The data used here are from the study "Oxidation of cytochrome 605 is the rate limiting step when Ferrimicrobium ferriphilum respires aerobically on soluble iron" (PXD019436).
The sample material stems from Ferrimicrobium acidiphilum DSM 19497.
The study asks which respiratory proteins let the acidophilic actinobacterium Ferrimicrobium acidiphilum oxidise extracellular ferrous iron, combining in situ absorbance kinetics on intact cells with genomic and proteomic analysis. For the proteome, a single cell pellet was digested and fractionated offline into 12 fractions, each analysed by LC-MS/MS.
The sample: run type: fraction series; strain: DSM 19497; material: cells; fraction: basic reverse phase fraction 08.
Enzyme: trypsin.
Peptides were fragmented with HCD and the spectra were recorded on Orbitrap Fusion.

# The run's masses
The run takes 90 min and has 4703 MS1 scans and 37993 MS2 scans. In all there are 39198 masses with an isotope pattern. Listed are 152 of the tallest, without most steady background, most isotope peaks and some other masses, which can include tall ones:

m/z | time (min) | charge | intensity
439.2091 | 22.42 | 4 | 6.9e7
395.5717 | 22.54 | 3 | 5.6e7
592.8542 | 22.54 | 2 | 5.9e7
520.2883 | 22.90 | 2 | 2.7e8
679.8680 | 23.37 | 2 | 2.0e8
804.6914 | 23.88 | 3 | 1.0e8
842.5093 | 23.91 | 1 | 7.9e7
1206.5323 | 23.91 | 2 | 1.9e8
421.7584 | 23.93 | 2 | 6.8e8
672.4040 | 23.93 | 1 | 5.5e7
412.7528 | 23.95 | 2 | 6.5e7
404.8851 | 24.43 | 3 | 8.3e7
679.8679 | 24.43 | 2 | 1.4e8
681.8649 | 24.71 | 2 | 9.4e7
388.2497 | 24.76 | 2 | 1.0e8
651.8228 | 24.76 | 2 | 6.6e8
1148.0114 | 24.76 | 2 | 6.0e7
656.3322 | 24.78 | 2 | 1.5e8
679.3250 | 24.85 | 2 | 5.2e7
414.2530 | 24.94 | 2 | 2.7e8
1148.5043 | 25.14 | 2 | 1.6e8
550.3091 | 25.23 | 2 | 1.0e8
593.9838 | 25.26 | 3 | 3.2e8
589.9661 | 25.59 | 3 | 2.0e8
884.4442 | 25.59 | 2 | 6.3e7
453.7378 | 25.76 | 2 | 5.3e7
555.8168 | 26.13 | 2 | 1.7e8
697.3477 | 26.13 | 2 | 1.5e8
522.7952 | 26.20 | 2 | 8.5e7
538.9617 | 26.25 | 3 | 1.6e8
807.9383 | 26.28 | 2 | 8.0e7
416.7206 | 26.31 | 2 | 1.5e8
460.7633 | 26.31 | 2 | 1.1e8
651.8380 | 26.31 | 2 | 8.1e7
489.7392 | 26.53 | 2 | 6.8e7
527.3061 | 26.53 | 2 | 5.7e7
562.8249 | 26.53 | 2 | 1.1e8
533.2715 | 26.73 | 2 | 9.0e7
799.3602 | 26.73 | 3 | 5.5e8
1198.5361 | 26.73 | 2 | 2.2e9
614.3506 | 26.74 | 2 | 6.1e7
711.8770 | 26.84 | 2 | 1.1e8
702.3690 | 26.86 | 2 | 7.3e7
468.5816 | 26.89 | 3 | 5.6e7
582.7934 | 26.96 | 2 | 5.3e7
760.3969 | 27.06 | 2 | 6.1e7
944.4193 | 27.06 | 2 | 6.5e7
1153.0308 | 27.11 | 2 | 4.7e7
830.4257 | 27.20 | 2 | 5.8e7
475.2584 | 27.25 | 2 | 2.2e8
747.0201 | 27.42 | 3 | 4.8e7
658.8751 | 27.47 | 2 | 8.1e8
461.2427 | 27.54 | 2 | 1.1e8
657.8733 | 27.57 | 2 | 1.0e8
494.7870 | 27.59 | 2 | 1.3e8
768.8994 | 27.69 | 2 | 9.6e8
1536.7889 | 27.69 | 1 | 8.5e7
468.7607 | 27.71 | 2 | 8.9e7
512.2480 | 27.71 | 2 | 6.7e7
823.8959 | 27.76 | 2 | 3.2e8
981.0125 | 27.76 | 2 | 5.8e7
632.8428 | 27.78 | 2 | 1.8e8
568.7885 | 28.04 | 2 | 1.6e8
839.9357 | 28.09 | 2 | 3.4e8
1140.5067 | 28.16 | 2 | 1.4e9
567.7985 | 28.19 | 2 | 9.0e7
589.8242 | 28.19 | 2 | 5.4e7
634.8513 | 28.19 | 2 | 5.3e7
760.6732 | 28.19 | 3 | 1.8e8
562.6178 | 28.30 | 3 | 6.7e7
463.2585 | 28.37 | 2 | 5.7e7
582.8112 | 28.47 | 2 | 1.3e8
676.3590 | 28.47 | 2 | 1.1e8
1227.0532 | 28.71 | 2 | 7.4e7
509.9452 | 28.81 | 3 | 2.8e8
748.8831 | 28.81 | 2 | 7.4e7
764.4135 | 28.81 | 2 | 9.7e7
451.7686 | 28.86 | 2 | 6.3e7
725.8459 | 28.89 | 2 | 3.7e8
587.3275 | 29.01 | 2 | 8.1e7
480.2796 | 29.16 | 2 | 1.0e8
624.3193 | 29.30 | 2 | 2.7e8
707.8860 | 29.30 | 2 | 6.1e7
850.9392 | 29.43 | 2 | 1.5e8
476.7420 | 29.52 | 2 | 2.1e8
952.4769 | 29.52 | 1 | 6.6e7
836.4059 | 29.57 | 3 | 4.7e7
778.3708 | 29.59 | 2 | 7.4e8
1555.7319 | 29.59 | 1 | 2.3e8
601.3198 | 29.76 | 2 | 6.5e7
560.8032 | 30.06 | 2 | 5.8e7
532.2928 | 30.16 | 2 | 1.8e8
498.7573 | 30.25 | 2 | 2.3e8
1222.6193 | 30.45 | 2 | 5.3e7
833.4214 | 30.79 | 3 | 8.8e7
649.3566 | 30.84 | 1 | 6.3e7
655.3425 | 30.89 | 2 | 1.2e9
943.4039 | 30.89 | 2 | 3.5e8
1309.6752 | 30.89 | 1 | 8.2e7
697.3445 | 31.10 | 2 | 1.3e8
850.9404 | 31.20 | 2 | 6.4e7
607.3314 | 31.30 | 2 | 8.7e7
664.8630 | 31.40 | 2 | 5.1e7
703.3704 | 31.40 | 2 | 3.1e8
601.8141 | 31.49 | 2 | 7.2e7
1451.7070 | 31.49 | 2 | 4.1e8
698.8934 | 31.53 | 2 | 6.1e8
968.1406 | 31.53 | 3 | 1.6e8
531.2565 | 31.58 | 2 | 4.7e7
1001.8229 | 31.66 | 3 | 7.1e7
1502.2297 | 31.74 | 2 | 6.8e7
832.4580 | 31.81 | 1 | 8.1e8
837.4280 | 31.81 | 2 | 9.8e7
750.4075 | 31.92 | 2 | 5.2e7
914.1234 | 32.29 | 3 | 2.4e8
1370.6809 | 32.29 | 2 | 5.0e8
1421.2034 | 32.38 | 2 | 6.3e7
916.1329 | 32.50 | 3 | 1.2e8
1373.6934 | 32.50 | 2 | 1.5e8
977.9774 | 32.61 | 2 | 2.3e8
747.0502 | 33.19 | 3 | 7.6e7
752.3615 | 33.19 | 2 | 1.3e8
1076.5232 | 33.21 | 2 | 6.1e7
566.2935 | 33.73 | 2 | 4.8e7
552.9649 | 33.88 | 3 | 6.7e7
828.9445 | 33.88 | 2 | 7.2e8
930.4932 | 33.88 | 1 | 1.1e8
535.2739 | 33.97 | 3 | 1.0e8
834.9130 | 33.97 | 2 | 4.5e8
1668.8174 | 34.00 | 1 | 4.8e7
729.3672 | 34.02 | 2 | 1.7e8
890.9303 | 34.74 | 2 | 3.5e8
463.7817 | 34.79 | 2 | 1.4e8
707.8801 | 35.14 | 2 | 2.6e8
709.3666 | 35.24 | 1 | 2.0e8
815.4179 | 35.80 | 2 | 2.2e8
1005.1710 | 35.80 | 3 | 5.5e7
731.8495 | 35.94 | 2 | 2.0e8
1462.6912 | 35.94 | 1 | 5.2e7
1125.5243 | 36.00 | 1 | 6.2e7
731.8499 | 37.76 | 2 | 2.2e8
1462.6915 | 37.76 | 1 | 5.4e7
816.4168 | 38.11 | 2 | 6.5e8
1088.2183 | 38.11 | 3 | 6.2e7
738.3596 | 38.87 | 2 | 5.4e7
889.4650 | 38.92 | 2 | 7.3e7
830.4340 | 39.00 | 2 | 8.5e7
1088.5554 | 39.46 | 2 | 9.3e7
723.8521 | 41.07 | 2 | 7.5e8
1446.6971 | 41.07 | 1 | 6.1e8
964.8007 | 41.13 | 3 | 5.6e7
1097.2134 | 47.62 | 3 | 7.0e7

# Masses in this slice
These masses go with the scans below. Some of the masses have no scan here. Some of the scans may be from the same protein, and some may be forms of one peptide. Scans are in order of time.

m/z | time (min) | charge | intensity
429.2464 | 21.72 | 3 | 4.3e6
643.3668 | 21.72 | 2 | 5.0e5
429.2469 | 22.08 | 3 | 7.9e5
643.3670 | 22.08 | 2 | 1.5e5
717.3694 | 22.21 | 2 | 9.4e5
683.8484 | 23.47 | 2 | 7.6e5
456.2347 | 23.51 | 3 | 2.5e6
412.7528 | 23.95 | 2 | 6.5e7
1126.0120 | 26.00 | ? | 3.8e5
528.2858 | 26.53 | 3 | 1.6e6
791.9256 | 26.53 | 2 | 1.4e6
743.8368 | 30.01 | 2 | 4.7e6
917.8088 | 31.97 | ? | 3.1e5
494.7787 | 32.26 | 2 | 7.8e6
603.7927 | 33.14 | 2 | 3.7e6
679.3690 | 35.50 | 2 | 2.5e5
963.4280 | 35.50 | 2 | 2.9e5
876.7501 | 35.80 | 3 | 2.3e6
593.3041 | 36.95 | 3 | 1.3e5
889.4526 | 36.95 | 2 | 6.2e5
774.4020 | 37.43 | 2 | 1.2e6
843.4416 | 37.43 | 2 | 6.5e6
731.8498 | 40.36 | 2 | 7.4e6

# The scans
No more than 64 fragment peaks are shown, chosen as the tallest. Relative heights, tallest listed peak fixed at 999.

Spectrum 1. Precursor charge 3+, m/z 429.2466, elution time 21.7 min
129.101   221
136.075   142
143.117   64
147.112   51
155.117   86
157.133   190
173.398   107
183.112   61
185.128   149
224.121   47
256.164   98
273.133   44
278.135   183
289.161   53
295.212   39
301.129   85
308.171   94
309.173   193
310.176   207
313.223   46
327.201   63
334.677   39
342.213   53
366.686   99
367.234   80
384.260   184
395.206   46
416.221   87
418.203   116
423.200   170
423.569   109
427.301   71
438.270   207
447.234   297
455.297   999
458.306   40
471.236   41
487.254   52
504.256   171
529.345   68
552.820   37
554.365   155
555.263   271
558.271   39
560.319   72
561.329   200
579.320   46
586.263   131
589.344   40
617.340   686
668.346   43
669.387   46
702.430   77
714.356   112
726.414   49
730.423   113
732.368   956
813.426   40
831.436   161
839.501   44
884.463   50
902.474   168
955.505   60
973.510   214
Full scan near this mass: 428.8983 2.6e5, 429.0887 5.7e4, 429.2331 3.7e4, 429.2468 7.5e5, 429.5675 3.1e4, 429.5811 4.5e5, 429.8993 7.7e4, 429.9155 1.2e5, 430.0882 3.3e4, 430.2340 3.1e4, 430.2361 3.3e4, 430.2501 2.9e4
Matched peaks:
147.112 y1 +K
310.176 y2 +Y
447.234 y3 +H
224.121 y3²⁺
560.319 y4 +L
617.340 y5 +G
309.173 y5²⁺
732.368 y6 +N(deam)
366.686 y6²⁺
831.436 y7 +V
416.221 y7²⁺
902.474 y8 +A
973.510 y9 +A
487.254 y9²⁺
579.320 y11²⁺ +AI
313.223 b3 +KAI
384.260 b4 +A
455.297 b5 +A
554.365 b6 +V
669.387 b7 +N(deam)
726.414 b8 +G
839.501 b9 +L
129.101 y1-H2O
183.112 b2-NH3
295.212 b3-H2O
367.234 b4-NH3
438.270 b5-NH3
427.301 a5
423.569 precursor-NH3³⁺
157.133 int. AI-CO
185.128 int. AI
256.164 int. AIA
273.133 int. HY-CO
301.129 int. HY
308.171 int. GLH
327.201 int. AIAA
423.200 int. N(deam)GLH
471.236 int. GLHY
136.075 imm. Y
Assignment: KAIAAVN(deam)GLHYK, 99%

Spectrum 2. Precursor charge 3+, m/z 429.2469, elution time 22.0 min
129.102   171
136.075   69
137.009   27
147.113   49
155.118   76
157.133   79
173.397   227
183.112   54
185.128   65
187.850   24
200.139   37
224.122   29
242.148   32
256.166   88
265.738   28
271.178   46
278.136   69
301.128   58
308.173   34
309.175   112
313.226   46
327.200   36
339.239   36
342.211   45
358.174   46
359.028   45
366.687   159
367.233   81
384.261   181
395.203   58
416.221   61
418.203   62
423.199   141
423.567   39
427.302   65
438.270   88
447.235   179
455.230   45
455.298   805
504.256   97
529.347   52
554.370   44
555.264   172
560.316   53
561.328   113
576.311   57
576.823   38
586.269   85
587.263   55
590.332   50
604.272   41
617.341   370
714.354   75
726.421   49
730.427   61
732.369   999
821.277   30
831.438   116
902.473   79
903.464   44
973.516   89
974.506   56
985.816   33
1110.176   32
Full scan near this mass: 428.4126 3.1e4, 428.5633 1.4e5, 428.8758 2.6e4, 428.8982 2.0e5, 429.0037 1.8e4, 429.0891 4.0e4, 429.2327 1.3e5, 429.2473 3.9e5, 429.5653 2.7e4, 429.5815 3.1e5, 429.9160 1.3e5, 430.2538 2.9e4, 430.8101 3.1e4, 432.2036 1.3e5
The same precursor as scan 1 and at about the same time. Recurring here: scan 1's y5, y5²⁺, y6, y6²⁺, y7, y7²⁺, y8 and y9.
Matched peaks:
147.113 y1 +K
447.235 y3 +HY
224.122 y3²⁺
560.316 y4 +L
617.341 y5 +G
309.175 y5²⁺
732.369 y6 +N(deam)
366.687 y6²⁺
831.438 y7 +V
416.221 y7²⁺
902.473 y8 +A
973.516 y9 +A
200.139 b2 +KA
313.226 b3 +I
384.261 b4 +A
455.298 b5 +A
554.370 b6 +V
726.421 b8 +N(deam)G
129.102 y1-H2O
358.174 y6-NH3²⁺
183.112 b2-NH3
367.233 b4-NH3
438.270 b5-NH3
427.302 a5
423.567 precursor-NH3³⁺
157.133 int. AI-CO
185.128 int. AI
242.148 int. AAV
256.166 int. AIA
301.128 int. HY
308.173 int. GLH
423.199 int. N(deam)GLH
136.075 imm. Y
Assignment: KAIAAVN(deam)GLHYK, 99%

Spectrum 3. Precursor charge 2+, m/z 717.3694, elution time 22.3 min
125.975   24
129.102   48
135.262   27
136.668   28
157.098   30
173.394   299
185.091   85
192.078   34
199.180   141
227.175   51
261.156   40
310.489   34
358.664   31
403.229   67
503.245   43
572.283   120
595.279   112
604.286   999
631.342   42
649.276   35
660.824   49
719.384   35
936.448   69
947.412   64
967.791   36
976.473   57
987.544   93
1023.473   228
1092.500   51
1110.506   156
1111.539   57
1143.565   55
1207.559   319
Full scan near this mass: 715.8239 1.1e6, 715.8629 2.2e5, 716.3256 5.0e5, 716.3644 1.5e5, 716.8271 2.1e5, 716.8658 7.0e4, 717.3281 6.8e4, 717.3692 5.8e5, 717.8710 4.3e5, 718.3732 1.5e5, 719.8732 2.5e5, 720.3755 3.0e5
Matched peaks:
261.156 y2 +NK
403.229 y4 +AA
631.342 y6 +EV
936.448 y9 +GTM(ox)
1023.473 y10 +S
1110.506 y11 +S
1207.559 y12 +P
604.286 y12²⁺
660.824 y13²⁺ +L
227.175 b2 +LL
129.102 y1-H2O
1092.500 y11-H2O
1143.565 y12-CH4SO
572.283 y12-CH4SO²⁺
595.279 y12-H2O²⁺
199.180 a2
157.098 int. PS-CO
185.091 int. PS
Assignment: LLPSSGTM(ox)EVAANK, 99%

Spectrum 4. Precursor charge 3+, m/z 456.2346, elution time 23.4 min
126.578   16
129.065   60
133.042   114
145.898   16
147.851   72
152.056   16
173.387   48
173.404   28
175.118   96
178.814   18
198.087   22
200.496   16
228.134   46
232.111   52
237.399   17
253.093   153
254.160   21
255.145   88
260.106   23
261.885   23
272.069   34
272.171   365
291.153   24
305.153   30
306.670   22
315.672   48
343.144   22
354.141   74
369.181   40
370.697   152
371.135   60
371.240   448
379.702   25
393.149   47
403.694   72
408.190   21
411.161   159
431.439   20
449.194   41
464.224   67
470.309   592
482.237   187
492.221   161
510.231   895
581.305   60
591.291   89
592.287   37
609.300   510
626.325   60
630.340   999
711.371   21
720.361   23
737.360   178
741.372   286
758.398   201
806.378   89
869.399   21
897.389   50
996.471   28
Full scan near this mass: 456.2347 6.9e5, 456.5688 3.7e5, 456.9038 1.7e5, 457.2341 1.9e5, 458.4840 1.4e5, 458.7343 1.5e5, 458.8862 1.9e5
Matched peaks:
175.118 y1 +R
272.171 y2 +P
371.240 y3 +V
470.309 y4 +V
630.340 y5 +C(cam)
315.672 y5²⁺
758.398 y6 +Q
379.702 y6²⁺
253.093 b2 +DH
354.141 b3 +T
411.161 b4 +G
510.231 b5 +V
609.300 b6 +V
305.153 b6²⁺
737.360 b7 +Q
369.181 b7²⁺
897.389 b8 +C(cam)
449.194 b8²⁺
254.160 y2-H2O
255.145 y2-NH3
741.372 y6-NH3
393.149 b4-H2O
492.221 b5-H2O
591.291 b6-H2O
482.237 a5
581.305 a6
228.134 int. VQ
232.111 int. C(cam)V-CO
260.106 int. C(cam)V
133.042 imm. C(cam)
Assignment: DHTGVVQC(cam)VVPR, 99%

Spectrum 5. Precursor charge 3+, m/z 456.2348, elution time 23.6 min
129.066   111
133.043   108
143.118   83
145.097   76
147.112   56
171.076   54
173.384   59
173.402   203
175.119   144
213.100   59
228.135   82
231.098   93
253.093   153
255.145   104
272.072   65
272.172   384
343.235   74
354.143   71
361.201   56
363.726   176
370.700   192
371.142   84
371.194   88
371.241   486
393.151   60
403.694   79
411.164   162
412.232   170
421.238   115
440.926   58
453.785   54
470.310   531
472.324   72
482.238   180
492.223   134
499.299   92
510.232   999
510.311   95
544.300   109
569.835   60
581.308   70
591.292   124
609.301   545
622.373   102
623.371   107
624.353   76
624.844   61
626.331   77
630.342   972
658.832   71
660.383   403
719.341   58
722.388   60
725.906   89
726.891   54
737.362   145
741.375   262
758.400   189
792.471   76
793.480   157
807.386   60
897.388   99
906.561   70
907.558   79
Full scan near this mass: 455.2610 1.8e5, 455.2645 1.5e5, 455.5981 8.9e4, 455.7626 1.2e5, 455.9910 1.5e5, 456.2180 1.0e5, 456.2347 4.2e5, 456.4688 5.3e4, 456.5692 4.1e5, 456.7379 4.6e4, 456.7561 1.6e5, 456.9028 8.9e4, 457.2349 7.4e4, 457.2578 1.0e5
The same precursor as scan 4 and at about the same time. Shared peaks include scan 4's b7, b8, y1, y2, y3, y4, y5 and y6.
Matched peaks:
175.119 y1 +R
272.172 y2 +P
371.241 y3 +V
470.310 y4 +V
630.342 y5 +C(cam)
758.400 y6 +Q
626.331 y11²⁺
253.093 b2 +DH
354.143 b3 +T
411.164 b4 +G
510.232 b5 +V
609.301 b6 +V
737.362 b7 +Q
897.388 b8 +C(cam)
255.145 y2-NH3
741.375 y6-NH3
371.194 y6-NH3²⁺
393.151 b4-H2O
492.223 b5-H2O
591.292 b6-H2O
719.341 b7-H2O
482.238 a5
581.308 a6
228.135 int. VQ
133.043 imm. C(cam)
Assignment: DHTGVVQC(cam)VVPR, 99%

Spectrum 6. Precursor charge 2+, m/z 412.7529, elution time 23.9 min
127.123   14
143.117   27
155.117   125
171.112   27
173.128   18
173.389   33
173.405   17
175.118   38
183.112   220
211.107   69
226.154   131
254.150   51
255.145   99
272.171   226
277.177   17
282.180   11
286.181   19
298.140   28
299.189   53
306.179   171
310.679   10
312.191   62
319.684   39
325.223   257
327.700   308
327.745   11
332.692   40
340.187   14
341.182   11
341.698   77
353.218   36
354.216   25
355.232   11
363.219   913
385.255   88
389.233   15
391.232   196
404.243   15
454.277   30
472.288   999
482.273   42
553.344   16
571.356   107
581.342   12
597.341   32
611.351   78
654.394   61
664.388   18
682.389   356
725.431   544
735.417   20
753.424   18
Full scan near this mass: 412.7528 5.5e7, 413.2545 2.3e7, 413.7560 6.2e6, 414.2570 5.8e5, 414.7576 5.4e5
Matched peaks: no assignments
Assignment: no confident match

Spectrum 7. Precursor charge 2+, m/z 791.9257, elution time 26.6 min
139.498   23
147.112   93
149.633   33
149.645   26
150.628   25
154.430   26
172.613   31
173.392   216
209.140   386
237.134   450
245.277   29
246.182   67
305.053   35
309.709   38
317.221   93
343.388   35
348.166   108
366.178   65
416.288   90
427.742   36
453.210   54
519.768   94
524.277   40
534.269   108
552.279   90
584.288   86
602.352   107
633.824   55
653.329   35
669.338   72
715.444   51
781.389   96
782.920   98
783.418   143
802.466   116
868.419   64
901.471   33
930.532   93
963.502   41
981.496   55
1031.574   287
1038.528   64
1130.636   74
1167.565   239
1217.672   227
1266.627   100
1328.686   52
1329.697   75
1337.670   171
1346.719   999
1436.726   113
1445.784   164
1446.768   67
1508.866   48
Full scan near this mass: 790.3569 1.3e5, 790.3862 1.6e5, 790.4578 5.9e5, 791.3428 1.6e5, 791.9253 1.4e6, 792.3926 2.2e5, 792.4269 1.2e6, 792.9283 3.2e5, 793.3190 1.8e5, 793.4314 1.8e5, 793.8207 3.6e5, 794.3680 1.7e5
Matched peaks:
147.112 y1 +K
246.182 y2 +V
317.221 y3 +A
416.288 y4 +V
602.352 y6 +GE
715.444 y7 +L
802.466 y8 +S
930.532 y9 +Q
1031.574 y10 +T
1130.636 y11 +V
1217.672 y12 +S
1346.719 y13 +E
1445.784 y14 +V
237.134 b2 +HV
366.178 b3 +E
453.210 b4 +S
552.279 b5 +V
653.329 b6 +T
781.389 b7 +Q
868.419 b8 +S
981.496 b9 +L
1038.528 b10 +G
519.768 b10²⁺
1167.565 b11 +E
584.288 b11²⁺
1266.627 b12 +V
633.824 b12²⁺
1337.670 b13 +A
669.338 b13²⁺
1436.726 b14 +V
1328.686 y13-H2O
1329.697 y13-NH3
348.166 b3-H2O
534.269 b5-H2O
963.502 b9-H2O
209.140 a2
782.920 precursor-H2O²⁺
783.418 precursor-NH3²⁺
Assignment: HVESVTQSLGEVAVK, 99%

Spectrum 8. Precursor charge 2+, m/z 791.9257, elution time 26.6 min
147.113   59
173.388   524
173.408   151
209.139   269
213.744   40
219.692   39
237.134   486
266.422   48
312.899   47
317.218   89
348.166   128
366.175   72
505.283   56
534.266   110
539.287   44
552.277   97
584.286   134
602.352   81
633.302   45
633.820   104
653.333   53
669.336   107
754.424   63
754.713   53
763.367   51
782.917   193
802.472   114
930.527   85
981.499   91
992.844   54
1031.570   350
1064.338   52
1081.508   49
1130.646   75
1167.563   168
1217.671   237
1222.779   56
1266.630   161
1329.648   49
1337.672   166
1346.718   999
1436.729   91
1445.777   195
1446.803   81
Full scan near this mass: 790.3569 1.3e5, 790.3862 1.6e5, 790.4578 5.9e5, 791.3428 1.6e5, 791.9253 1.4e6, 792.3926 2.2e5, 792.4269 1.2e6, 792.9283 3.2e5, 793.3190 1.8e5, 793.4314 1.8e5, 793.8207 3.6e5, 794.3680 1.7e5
Same precursor as scan 7 and at about the same time. Shared peaks include scan 7's y6, y8, y9, y10, y11, y12, y13 and y14.
Matched peaks:
147.113 y1 +K
317.218 y3 +AV
602.352 y6 +GEV
802.472 y8 +SL
930.527 y9 +Q
1031.570 y10 +T
1130.646 y11 +V
1217.671 y12 +S
1346.718 y13 +E
1445.777 y14 +V
237.134 b2 +HV
366.175 b3 +E
552.277 b5 +SV
653.333 b6 +T
981.499 b9 +QSL
1167.563 b11 +GE
584.286 b11²⁺
1266.630 b12 +V
633.820 b12²⁺
1337.672 b13 +A
669.336 b13²⁺
1436.729 b14 +V
348.166 b3-H2O
534.266 b5-H2O
763.367 b7-H2O
209.139 a2
782.917 precursor-H2O²⁺
Assignment: HVESVTQSLGEVAVK, 99%

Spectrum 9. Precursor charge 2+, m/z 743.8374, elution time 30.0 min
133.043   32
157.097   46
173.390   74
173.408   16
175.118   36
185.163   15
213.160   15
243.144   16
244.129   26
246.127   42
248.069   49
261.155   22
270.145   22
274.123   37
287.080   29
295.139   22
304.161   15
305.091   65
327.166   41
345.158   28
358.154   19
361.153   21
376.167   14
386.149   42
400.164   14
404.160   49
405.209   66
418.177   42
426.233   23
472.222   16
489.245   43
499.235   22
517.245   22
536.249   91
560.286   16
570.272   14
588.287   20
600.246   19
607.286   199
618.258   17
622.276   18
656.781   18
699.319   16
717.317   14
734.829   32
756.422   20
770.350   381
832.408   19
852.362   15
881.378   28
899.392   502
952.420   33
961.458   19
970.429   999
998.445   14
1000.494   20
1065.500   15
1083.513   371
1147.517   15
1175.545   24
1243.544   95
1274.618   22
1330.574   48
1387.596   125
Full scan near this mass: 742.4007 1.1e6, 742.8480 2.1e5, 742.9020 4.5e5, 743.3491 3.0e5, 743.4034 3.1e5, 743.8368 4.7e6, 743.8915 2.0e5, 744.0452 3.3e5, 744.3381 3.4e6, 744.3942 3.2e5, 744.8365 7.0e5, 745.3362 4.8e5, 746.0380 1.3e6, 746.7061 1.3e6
Matched peaks:
175.118 y1 +R
304.161 y2 +E
405.209 y3 +T
536.249 y4 +M
607.286 y5 +A
770.350 y6 +Y
899.392 y7 +E
970.429 y8 +A
1083.513 y9 +L
1243.544 y10 +C(cam)
622.276 y10²⁺
1330.574 y11 +S
1387.596 y12 +G
157.097 b2 +VG
244.129 b3 +S
404.160 b4 +C(cam)
517.245 b5 +L
717.317 b7 +AE
881.378 y7-H2O
952.420 y8-H2O
1065.500 y9-H2O
656.781 y11-H2O²⁺
386.149 b4-H2O
499.235 b5-H2O
570.272 b6-H2O
699.319 b7-H2O
376.167 a4
489.245 a5
734.829 precursor-H2O²⁺
246.127 int. C(cam)L-CO
248.069 int. SC(cam)
274.123 int. C(cam)L
287.080 int. GSC(cam)-H2O
305.091 int. GSC(cam)
345.158 int. C(cam)LA
361.153 int. SC(cam)L
418.177 int. GSC(cam)L
133.043 imm. C(cam)
Assignment: VGSC(cam)LAEYAMTER, 99%

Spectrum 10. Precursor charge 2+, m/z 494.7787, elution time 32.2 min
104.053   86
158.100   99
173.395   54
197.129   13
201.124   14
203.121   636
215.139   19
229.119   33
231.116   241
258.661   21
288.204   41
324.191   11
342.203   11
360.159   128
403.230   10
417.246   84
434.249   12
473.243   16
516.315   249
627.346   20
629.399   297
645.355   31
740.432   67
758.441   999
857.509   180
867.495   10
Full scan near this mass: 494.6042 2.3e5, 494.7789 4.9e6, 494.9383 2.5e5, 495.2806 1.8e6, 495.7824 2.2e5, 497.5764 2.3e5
Matched peaks:
288.204 y2 +RL
417.246 y3 +E
516.315 y4 +V
258.661 y4²⁺
629.399 y5 +I
758.441 y6 +E
857.509 y7 +V
231.116 b2 +MV
360.159 b3 +E
473.243 b4 +I
740.432 y6-H2O
203.121 a2
201.124 int. VE-CO
229.119 int. VE
324.191 int. VEI-H2O
342.203 int. VEI
104.053 imm. M
Assignment: MVEIVERL, 99%

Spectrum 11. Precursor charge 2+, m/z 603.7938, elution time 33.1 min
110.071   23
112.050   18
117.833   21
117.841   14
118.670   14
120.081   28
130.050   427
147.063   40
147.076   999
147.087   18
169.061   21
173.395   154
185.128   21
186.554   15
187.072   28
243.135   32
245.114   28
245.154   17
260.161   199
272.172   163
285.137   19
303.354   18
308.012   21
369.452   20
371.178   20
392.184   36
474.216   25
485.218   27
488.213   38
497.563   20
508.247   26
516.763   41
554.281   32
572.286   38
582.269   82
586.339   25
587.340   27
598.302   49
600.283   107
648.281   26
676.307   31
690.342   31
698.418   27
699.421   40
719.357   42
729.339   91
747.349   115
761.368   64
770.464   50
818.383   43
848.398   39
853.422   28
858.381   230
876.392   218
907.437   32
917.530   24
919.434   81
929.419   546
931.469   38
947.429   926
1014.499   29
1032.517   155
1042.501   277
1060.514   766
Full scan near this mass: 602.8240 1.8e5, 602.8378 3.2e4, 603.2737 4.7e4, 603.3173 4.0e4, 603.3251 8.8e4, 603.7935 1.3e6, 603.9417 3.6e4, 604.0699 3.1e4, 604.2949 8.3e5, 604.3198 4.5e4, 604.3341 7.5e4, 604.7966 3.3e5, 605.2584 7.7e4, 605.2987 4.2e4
Matched peaks:
147.076 y1 +Q
260.161 y2 +L
907.437 y7
187.072 b2 +EG
600.283 b5 +LYH
747.349 b6 +F
876.392 b7 +E
947.429 b8 +A
474.216 b8²⁺
1060.514 b9 +L
130.050 y1-NH3
243.135 y2-NH3
169.061 b2-H2O
582.269 b5-H2O
729.339 b6-H2O
858.381 b7-H2O
929.419 b8-H2O
1042.501 b9-H2O
572.286 a5
719.357 a6
848.398 a7
919.434 a8
1032.517 a9
185.128 int. AL
285.137 int. HF
485.218 int. HFEA
110.071 imm. H
120.081 imm. F
Assignment: EGLYHFEALQ, 99%

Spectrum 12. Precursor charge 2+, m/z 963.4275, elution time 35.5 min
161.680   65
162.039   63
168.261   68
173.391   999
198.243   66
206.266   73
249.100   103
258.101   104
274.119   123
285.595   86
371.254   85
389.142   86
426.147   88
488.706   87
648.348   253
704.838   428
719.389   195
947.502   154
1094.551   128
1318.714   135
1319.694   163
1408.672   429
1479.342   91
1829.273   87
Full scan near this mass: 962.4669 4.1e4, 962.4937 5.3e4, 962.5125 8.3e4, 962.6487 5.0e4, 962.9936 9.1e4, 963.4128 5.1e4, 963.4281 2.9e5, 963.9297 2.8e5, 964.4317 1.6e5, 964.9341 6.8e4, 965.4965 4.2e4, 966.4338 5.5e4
Matched peaks:
648.348 y5
719.389 y6 +A
947.502 y8 +EV
1094.551 y9 +F
1408.672 y12 +PGC(cam)
704.838 y12²⁺
274.119 b2 +SW
389.142 b3 +D
Assignment: SWDEPGC(cam)FEVAPNVYR, 90%

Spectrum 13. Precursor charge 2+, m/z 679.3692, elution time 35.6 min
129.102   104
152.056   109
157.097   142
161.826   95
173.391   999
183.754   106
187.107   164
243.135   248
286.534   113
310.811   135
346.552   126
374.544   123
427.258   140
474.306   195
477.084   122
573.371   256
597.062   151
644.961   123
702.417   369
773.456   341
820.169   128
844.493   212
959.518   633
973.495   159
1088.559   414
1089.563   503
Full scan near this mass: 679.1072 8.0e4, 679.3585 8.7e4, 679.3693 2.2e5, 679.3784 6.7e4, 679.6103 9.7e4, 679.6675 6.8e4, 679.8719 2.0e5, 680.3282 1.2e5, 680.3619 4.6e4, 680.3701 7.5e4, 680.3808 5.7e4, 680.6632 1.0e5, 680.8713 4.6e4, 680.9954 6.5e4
Matched peaks:
474.306 y4
573.371 y5 +V
702.417 y6 +Q(deam)
773.456 y7 +A
844.493 y8 +A
959.518 y9 +D
1088.559 y10 +E
157.097 b2 +GV
129.102 a2
187.107 int. VS
243.135 int. LE
1089.563 y10 isotope
Assignment: GVLEDAAQ(deam)VSVLR, 99%

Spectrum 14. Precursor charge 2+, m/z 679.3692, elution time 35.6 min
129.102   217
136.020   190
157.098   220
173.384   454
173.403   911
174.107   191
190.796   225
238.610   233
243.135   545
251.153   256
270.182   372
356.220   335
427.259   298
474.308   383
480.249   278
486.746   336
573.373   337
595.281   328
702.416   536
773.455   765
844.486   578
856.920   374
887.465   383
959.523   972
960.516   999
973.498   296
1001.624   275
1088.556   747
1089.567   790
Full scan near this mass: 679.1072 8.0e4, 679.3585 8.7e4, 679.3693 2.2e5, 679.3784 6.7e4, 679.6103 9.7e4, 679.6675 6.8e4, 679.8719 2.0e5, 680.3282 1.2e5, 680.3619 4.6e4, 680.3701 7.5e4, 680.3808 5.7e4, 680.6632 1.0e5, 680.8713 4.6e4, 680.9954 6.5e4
The same precursor as scan 13 and at about the same time. Shared peaks include that scan's b2, y4, y5, y6, y7, y8, y9 and y10.
Matched peaks:
474.308 y4
573.373 y5 +V
702.416 y6 +Q(deam)
773.455 y7 +A
844.486 y8 +A
959.523 y9 +D
1088.556 y10 +E
157.098 b2 +GV
270.182 b3 +L
129.102 a2
1089.567 y10 isotope
Assignment: GVLEDAAQ(deam)VSVLR, 99%

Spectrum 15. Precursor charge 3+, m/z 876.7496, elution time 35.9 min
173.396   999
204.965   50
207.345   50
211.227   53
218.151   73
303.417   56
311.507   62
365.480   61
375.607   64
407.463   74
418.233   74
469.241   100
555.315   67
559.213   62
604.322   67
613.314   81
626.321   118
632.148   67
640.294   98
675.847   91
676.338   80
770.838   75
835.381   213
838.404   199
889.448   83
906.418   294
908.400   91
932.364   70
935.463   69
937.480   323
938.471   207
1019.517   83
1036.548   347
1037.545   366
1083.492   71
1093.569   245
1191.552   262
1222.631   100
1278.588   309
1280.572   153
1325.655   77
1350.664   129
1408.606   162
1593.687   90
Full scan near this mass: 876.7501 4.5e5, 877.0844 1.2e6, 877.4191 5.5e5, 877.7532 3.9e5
Matched peaks:
218.151 y2 +AK
418.233 y4 +Q(deam)A
604.322 y5 +W
835.381 y7 +C(cam)A
906.418 y8 +A
1019.517 y9 +L
1191.552 y11 +N(deam)G
1278.588 y12 +S
626.321 b6
838.404 b8 +PD
937.480 b9 +V
469.241 b9²⁺
1036.548 b10 +V
1093.569 b11 +G
1350.664 b13 +QE
675.847 b13²⁺
1037.545 b10 isotope
Assignment: DSGRPLPDVVGQESN(deam)GLAC(cam)AWQ(deam)AAK, 95%

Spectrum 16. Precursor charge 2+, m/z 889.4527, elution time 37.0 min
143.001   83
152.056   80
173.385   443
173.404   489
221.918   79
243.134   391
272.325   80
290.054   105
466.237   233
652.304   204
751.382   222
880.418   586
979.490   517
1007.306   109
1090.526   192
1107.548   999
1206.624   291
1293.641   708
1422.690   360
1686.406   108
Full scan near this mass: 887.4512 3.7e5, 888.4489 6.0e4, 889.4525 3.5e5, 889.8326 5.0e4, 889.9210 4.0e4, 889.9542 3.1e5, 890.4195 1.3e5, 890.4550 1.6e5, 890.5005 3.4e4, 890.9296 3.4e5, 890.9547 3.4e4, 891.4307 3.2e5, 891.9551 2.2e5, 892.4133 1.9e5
Matched peaks:
466.237 y4
652.304 y6 +AD
751.382 y7 +V
880.418 y8 +E
979.490 y9 +V
1107.548 y10 +Q
1206.624 y11 +V
1293.641 y12 +S
1422.690 y13 +E
243.134 b2 +LE
1090.526 y10-NH3
Assignment: LELESVQVEVADYAGR, 99%

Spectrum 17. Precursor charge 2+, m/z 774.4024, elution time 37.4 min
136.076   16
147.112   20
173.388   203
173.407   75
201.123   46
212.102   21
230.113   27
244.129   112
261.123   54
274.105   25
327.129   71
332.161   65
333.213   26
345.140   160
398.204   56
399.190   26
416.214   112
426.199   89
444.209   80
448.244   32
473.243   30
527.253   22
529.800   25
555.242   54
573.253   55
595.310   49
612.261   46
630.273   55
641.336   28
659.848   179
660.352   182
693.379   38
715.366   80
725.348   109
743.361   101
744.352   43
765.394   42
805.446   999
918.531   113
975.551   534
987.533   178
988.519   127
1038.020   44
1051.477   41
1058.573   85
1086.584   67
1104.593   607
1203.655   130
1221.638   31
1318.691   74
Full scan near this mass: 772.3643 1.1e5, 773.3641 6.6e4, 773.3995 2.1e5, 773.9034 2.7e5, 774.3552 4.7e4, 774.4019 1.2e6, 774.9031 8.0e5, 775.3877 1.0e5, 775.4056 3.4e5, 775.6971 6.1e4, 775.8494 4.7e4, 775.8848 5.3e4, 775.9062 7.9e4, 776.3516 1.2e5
Matched peaks:
147.112 y1 +K
333.213 y3 +SV
448.244 y4 +D
595.310 y5 +F
805.446 y7 +PI
918.531 y8 +I
975.551 y9 +G
1104.593 y10 +E
1203.655 y11 +V
1318.691 y12 +D
659.848 y12²⁺
230.113 b3 +AGT
345.140 b4 +D
444.209 b5 +V
573.253 b6 +E
630.273 b7 +G
743.361 b8 +I
1086.584 y10-H2O
212.102 b3-H2O
327.129 b4-H2O
426.199 b5-H2O
555.242 b6-H2O
612.261 b7-H2O
725.348 b8-H2O
416.214 a5
715.366 a8
765.394 precursor-H2O²⁺
274.105 int. GTD
473.243 int. PIFD
660.352 y12²⁺ isotope
Assignment: AGTDVEGIPIFDSVK, 99%

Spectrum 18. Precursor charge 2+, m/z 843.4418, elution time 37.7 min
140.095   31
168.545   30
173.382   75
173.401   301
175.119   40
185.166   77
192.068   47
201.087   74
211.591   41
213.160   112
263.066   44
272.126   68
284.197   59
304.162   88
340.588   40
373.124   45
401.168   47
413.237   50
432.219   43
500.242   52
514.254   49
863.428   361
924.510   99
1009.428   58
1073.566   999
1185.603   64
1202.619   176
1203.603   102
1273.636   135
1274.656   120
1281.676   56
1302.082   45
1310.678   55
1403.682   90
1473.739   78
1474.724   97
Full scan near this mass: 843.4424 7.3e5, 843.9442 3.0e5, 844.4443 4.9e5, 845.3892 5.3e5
Matched peaks:
175.119 y1 +R
304.162 y2 +E
863.428 y7
432.219 y7²⁺
1073.566 y9 +PI
1202.619 y10 +E
1273.636 y11 +A
1473.739 y13 +AE
213.160 b2 +VL
284.197 b3 +A
413.237 b4 +E
185.166 a2
201.087 int. AE
272.126 int. AEA
401.168 int. AEAE
Assignment: VLAEAEPIPFSLDER, 99%

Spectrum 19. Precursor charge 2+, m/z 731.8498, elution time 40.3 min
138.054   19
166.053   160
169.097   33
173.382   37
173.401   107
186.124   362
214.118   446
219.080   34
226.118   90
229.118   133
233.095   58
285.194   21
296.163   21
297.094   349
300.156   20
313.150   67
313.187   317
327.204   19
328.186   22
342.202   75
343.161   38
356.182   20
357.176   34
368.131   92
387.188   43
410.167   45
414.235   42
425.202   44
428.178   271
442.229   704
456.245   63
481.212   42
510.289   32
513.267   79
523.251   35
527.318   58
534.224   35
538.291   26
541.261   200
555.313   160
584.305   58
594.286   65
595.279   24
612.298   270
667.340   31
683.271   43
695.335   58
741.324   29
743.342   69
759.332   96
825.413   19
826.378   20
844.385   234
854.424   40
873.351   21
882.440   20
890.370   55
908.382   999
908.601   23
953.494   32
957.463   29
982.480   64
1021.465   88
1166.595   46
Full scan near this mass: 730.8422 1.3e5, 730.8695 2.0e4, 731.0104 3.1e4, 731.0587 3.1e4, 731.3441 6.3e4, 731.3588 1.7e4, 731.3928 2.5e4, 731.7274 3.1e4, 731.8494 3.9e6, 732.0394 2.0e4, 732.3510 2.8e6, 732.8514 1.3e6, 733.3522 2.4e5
Matched peaks: no assignments
Assignment: unassigned

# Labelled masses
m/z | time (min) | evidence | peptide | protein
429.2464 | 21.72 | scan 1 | KAIAAVN(deam)GLHYK | Periplasmic binding protein domain-containing protein (A0A0D8FQN3)
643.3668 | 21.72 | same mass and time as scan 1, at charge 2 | KAIAAVN(deam)GLHYK | Periplasmic binding protein domain-containing protein (A0A0D8FQN3)
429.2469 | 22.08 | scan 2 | KAIAAVN(deam)GLHYK | Periplasmic binding protein domain-containing protein (A0A0D8FQN3)
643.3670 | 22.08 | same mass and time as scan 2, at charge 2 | KAIAAVN(deam)GLHYK | Periplasmic binding protein domain-containing protein (A0A0D8FQN3)
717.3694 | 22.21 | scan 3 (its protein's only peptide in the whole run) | LLPSSGTM(ox)EVAANK | purK (rests on one peptide)
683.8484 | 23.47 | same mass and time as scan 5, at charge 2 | DHTGVVQC(cam)VVPR | aspS
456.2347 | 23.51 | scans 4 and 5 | DHTGVVQC(cam)VVPR | aspS
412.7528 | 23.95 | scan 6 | unlabelled | -
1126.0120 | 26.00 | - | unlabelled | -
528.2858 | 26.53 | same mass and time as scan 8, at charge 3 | HVESVTQSLGEVAVK | smc1
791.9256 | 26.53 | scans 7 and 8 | HVESVTQSLGEVAVK | smc1
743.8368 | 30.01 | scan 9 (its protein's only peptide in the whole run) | VGSC(cam)LAEYAMTER | glpQ1 (rests on one peptide)
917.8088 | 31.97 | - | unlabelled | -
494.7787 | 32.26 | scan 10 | MVEIVERL | sucD
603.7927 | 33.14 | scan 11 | EGLYHFEALQ | gloB2
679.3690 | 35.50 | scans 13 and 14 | GVLEDAAQ(deam)VSVLR | smc1
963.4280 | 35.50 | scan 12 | SWDEPGC(cam)FEVAPNVYR | gloB2
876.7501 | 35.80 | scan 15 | DSGRPLPDVVGQESN(deam)GLAC(cam)AWQ(deam)AAK | Periplasmic binding protein domain-containing protein (A0A0D8FQN3)
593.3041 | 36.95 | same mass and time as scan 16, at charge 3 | LELESVQVEVADYAGR | smc1
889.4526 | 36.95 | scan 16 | LELESVQVEVADYAGR | smc1
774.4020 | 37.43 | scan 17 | AGTDVEGIPIFDSVK | sucD
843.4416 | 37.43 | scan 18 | VLAEAEPIPFSLDER | aspS
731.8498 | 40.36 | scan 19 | unlabelled | -

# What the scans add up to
- Scans 1, 2 and 15: 2 peptides of Periplasmic binding protein domain-containing protein (FEAC_28220, A0A0D8FQN3). These scans cover residues 286-310 and 334-345 of its 398 residues.
- Scans 4, 5 and 18: 2 peptides of Aspartate--tRNA(Asp/Asn) ligase (aspS, A0A0D8FR63). These scans cover residues 56-67 and 109-123 of its 589 residues.
- Scans 7, 8, 13, 14 and 16: 3 peptides of Chromosome partition protein Smc (smc1, A0A0D8FW87). These scans cover residues 159-171, 180-194 and 449-464 of its 1128 residues.
- Scans 10 and 17: 2 peptides of Succinate--CoA ligase [ADP-forming] subunit alpha (sucD, A0A0D8FSZ0). These scans cover residues 44-58 and 287-294 of its 294 residues.
- Scans 11 and 12: 2 peptides of Hydroxyacylglutathione hydrolase (gloB2, A0A0D8FVA7). These scans cover residues 10-25 and 335-344 of its 344 residues.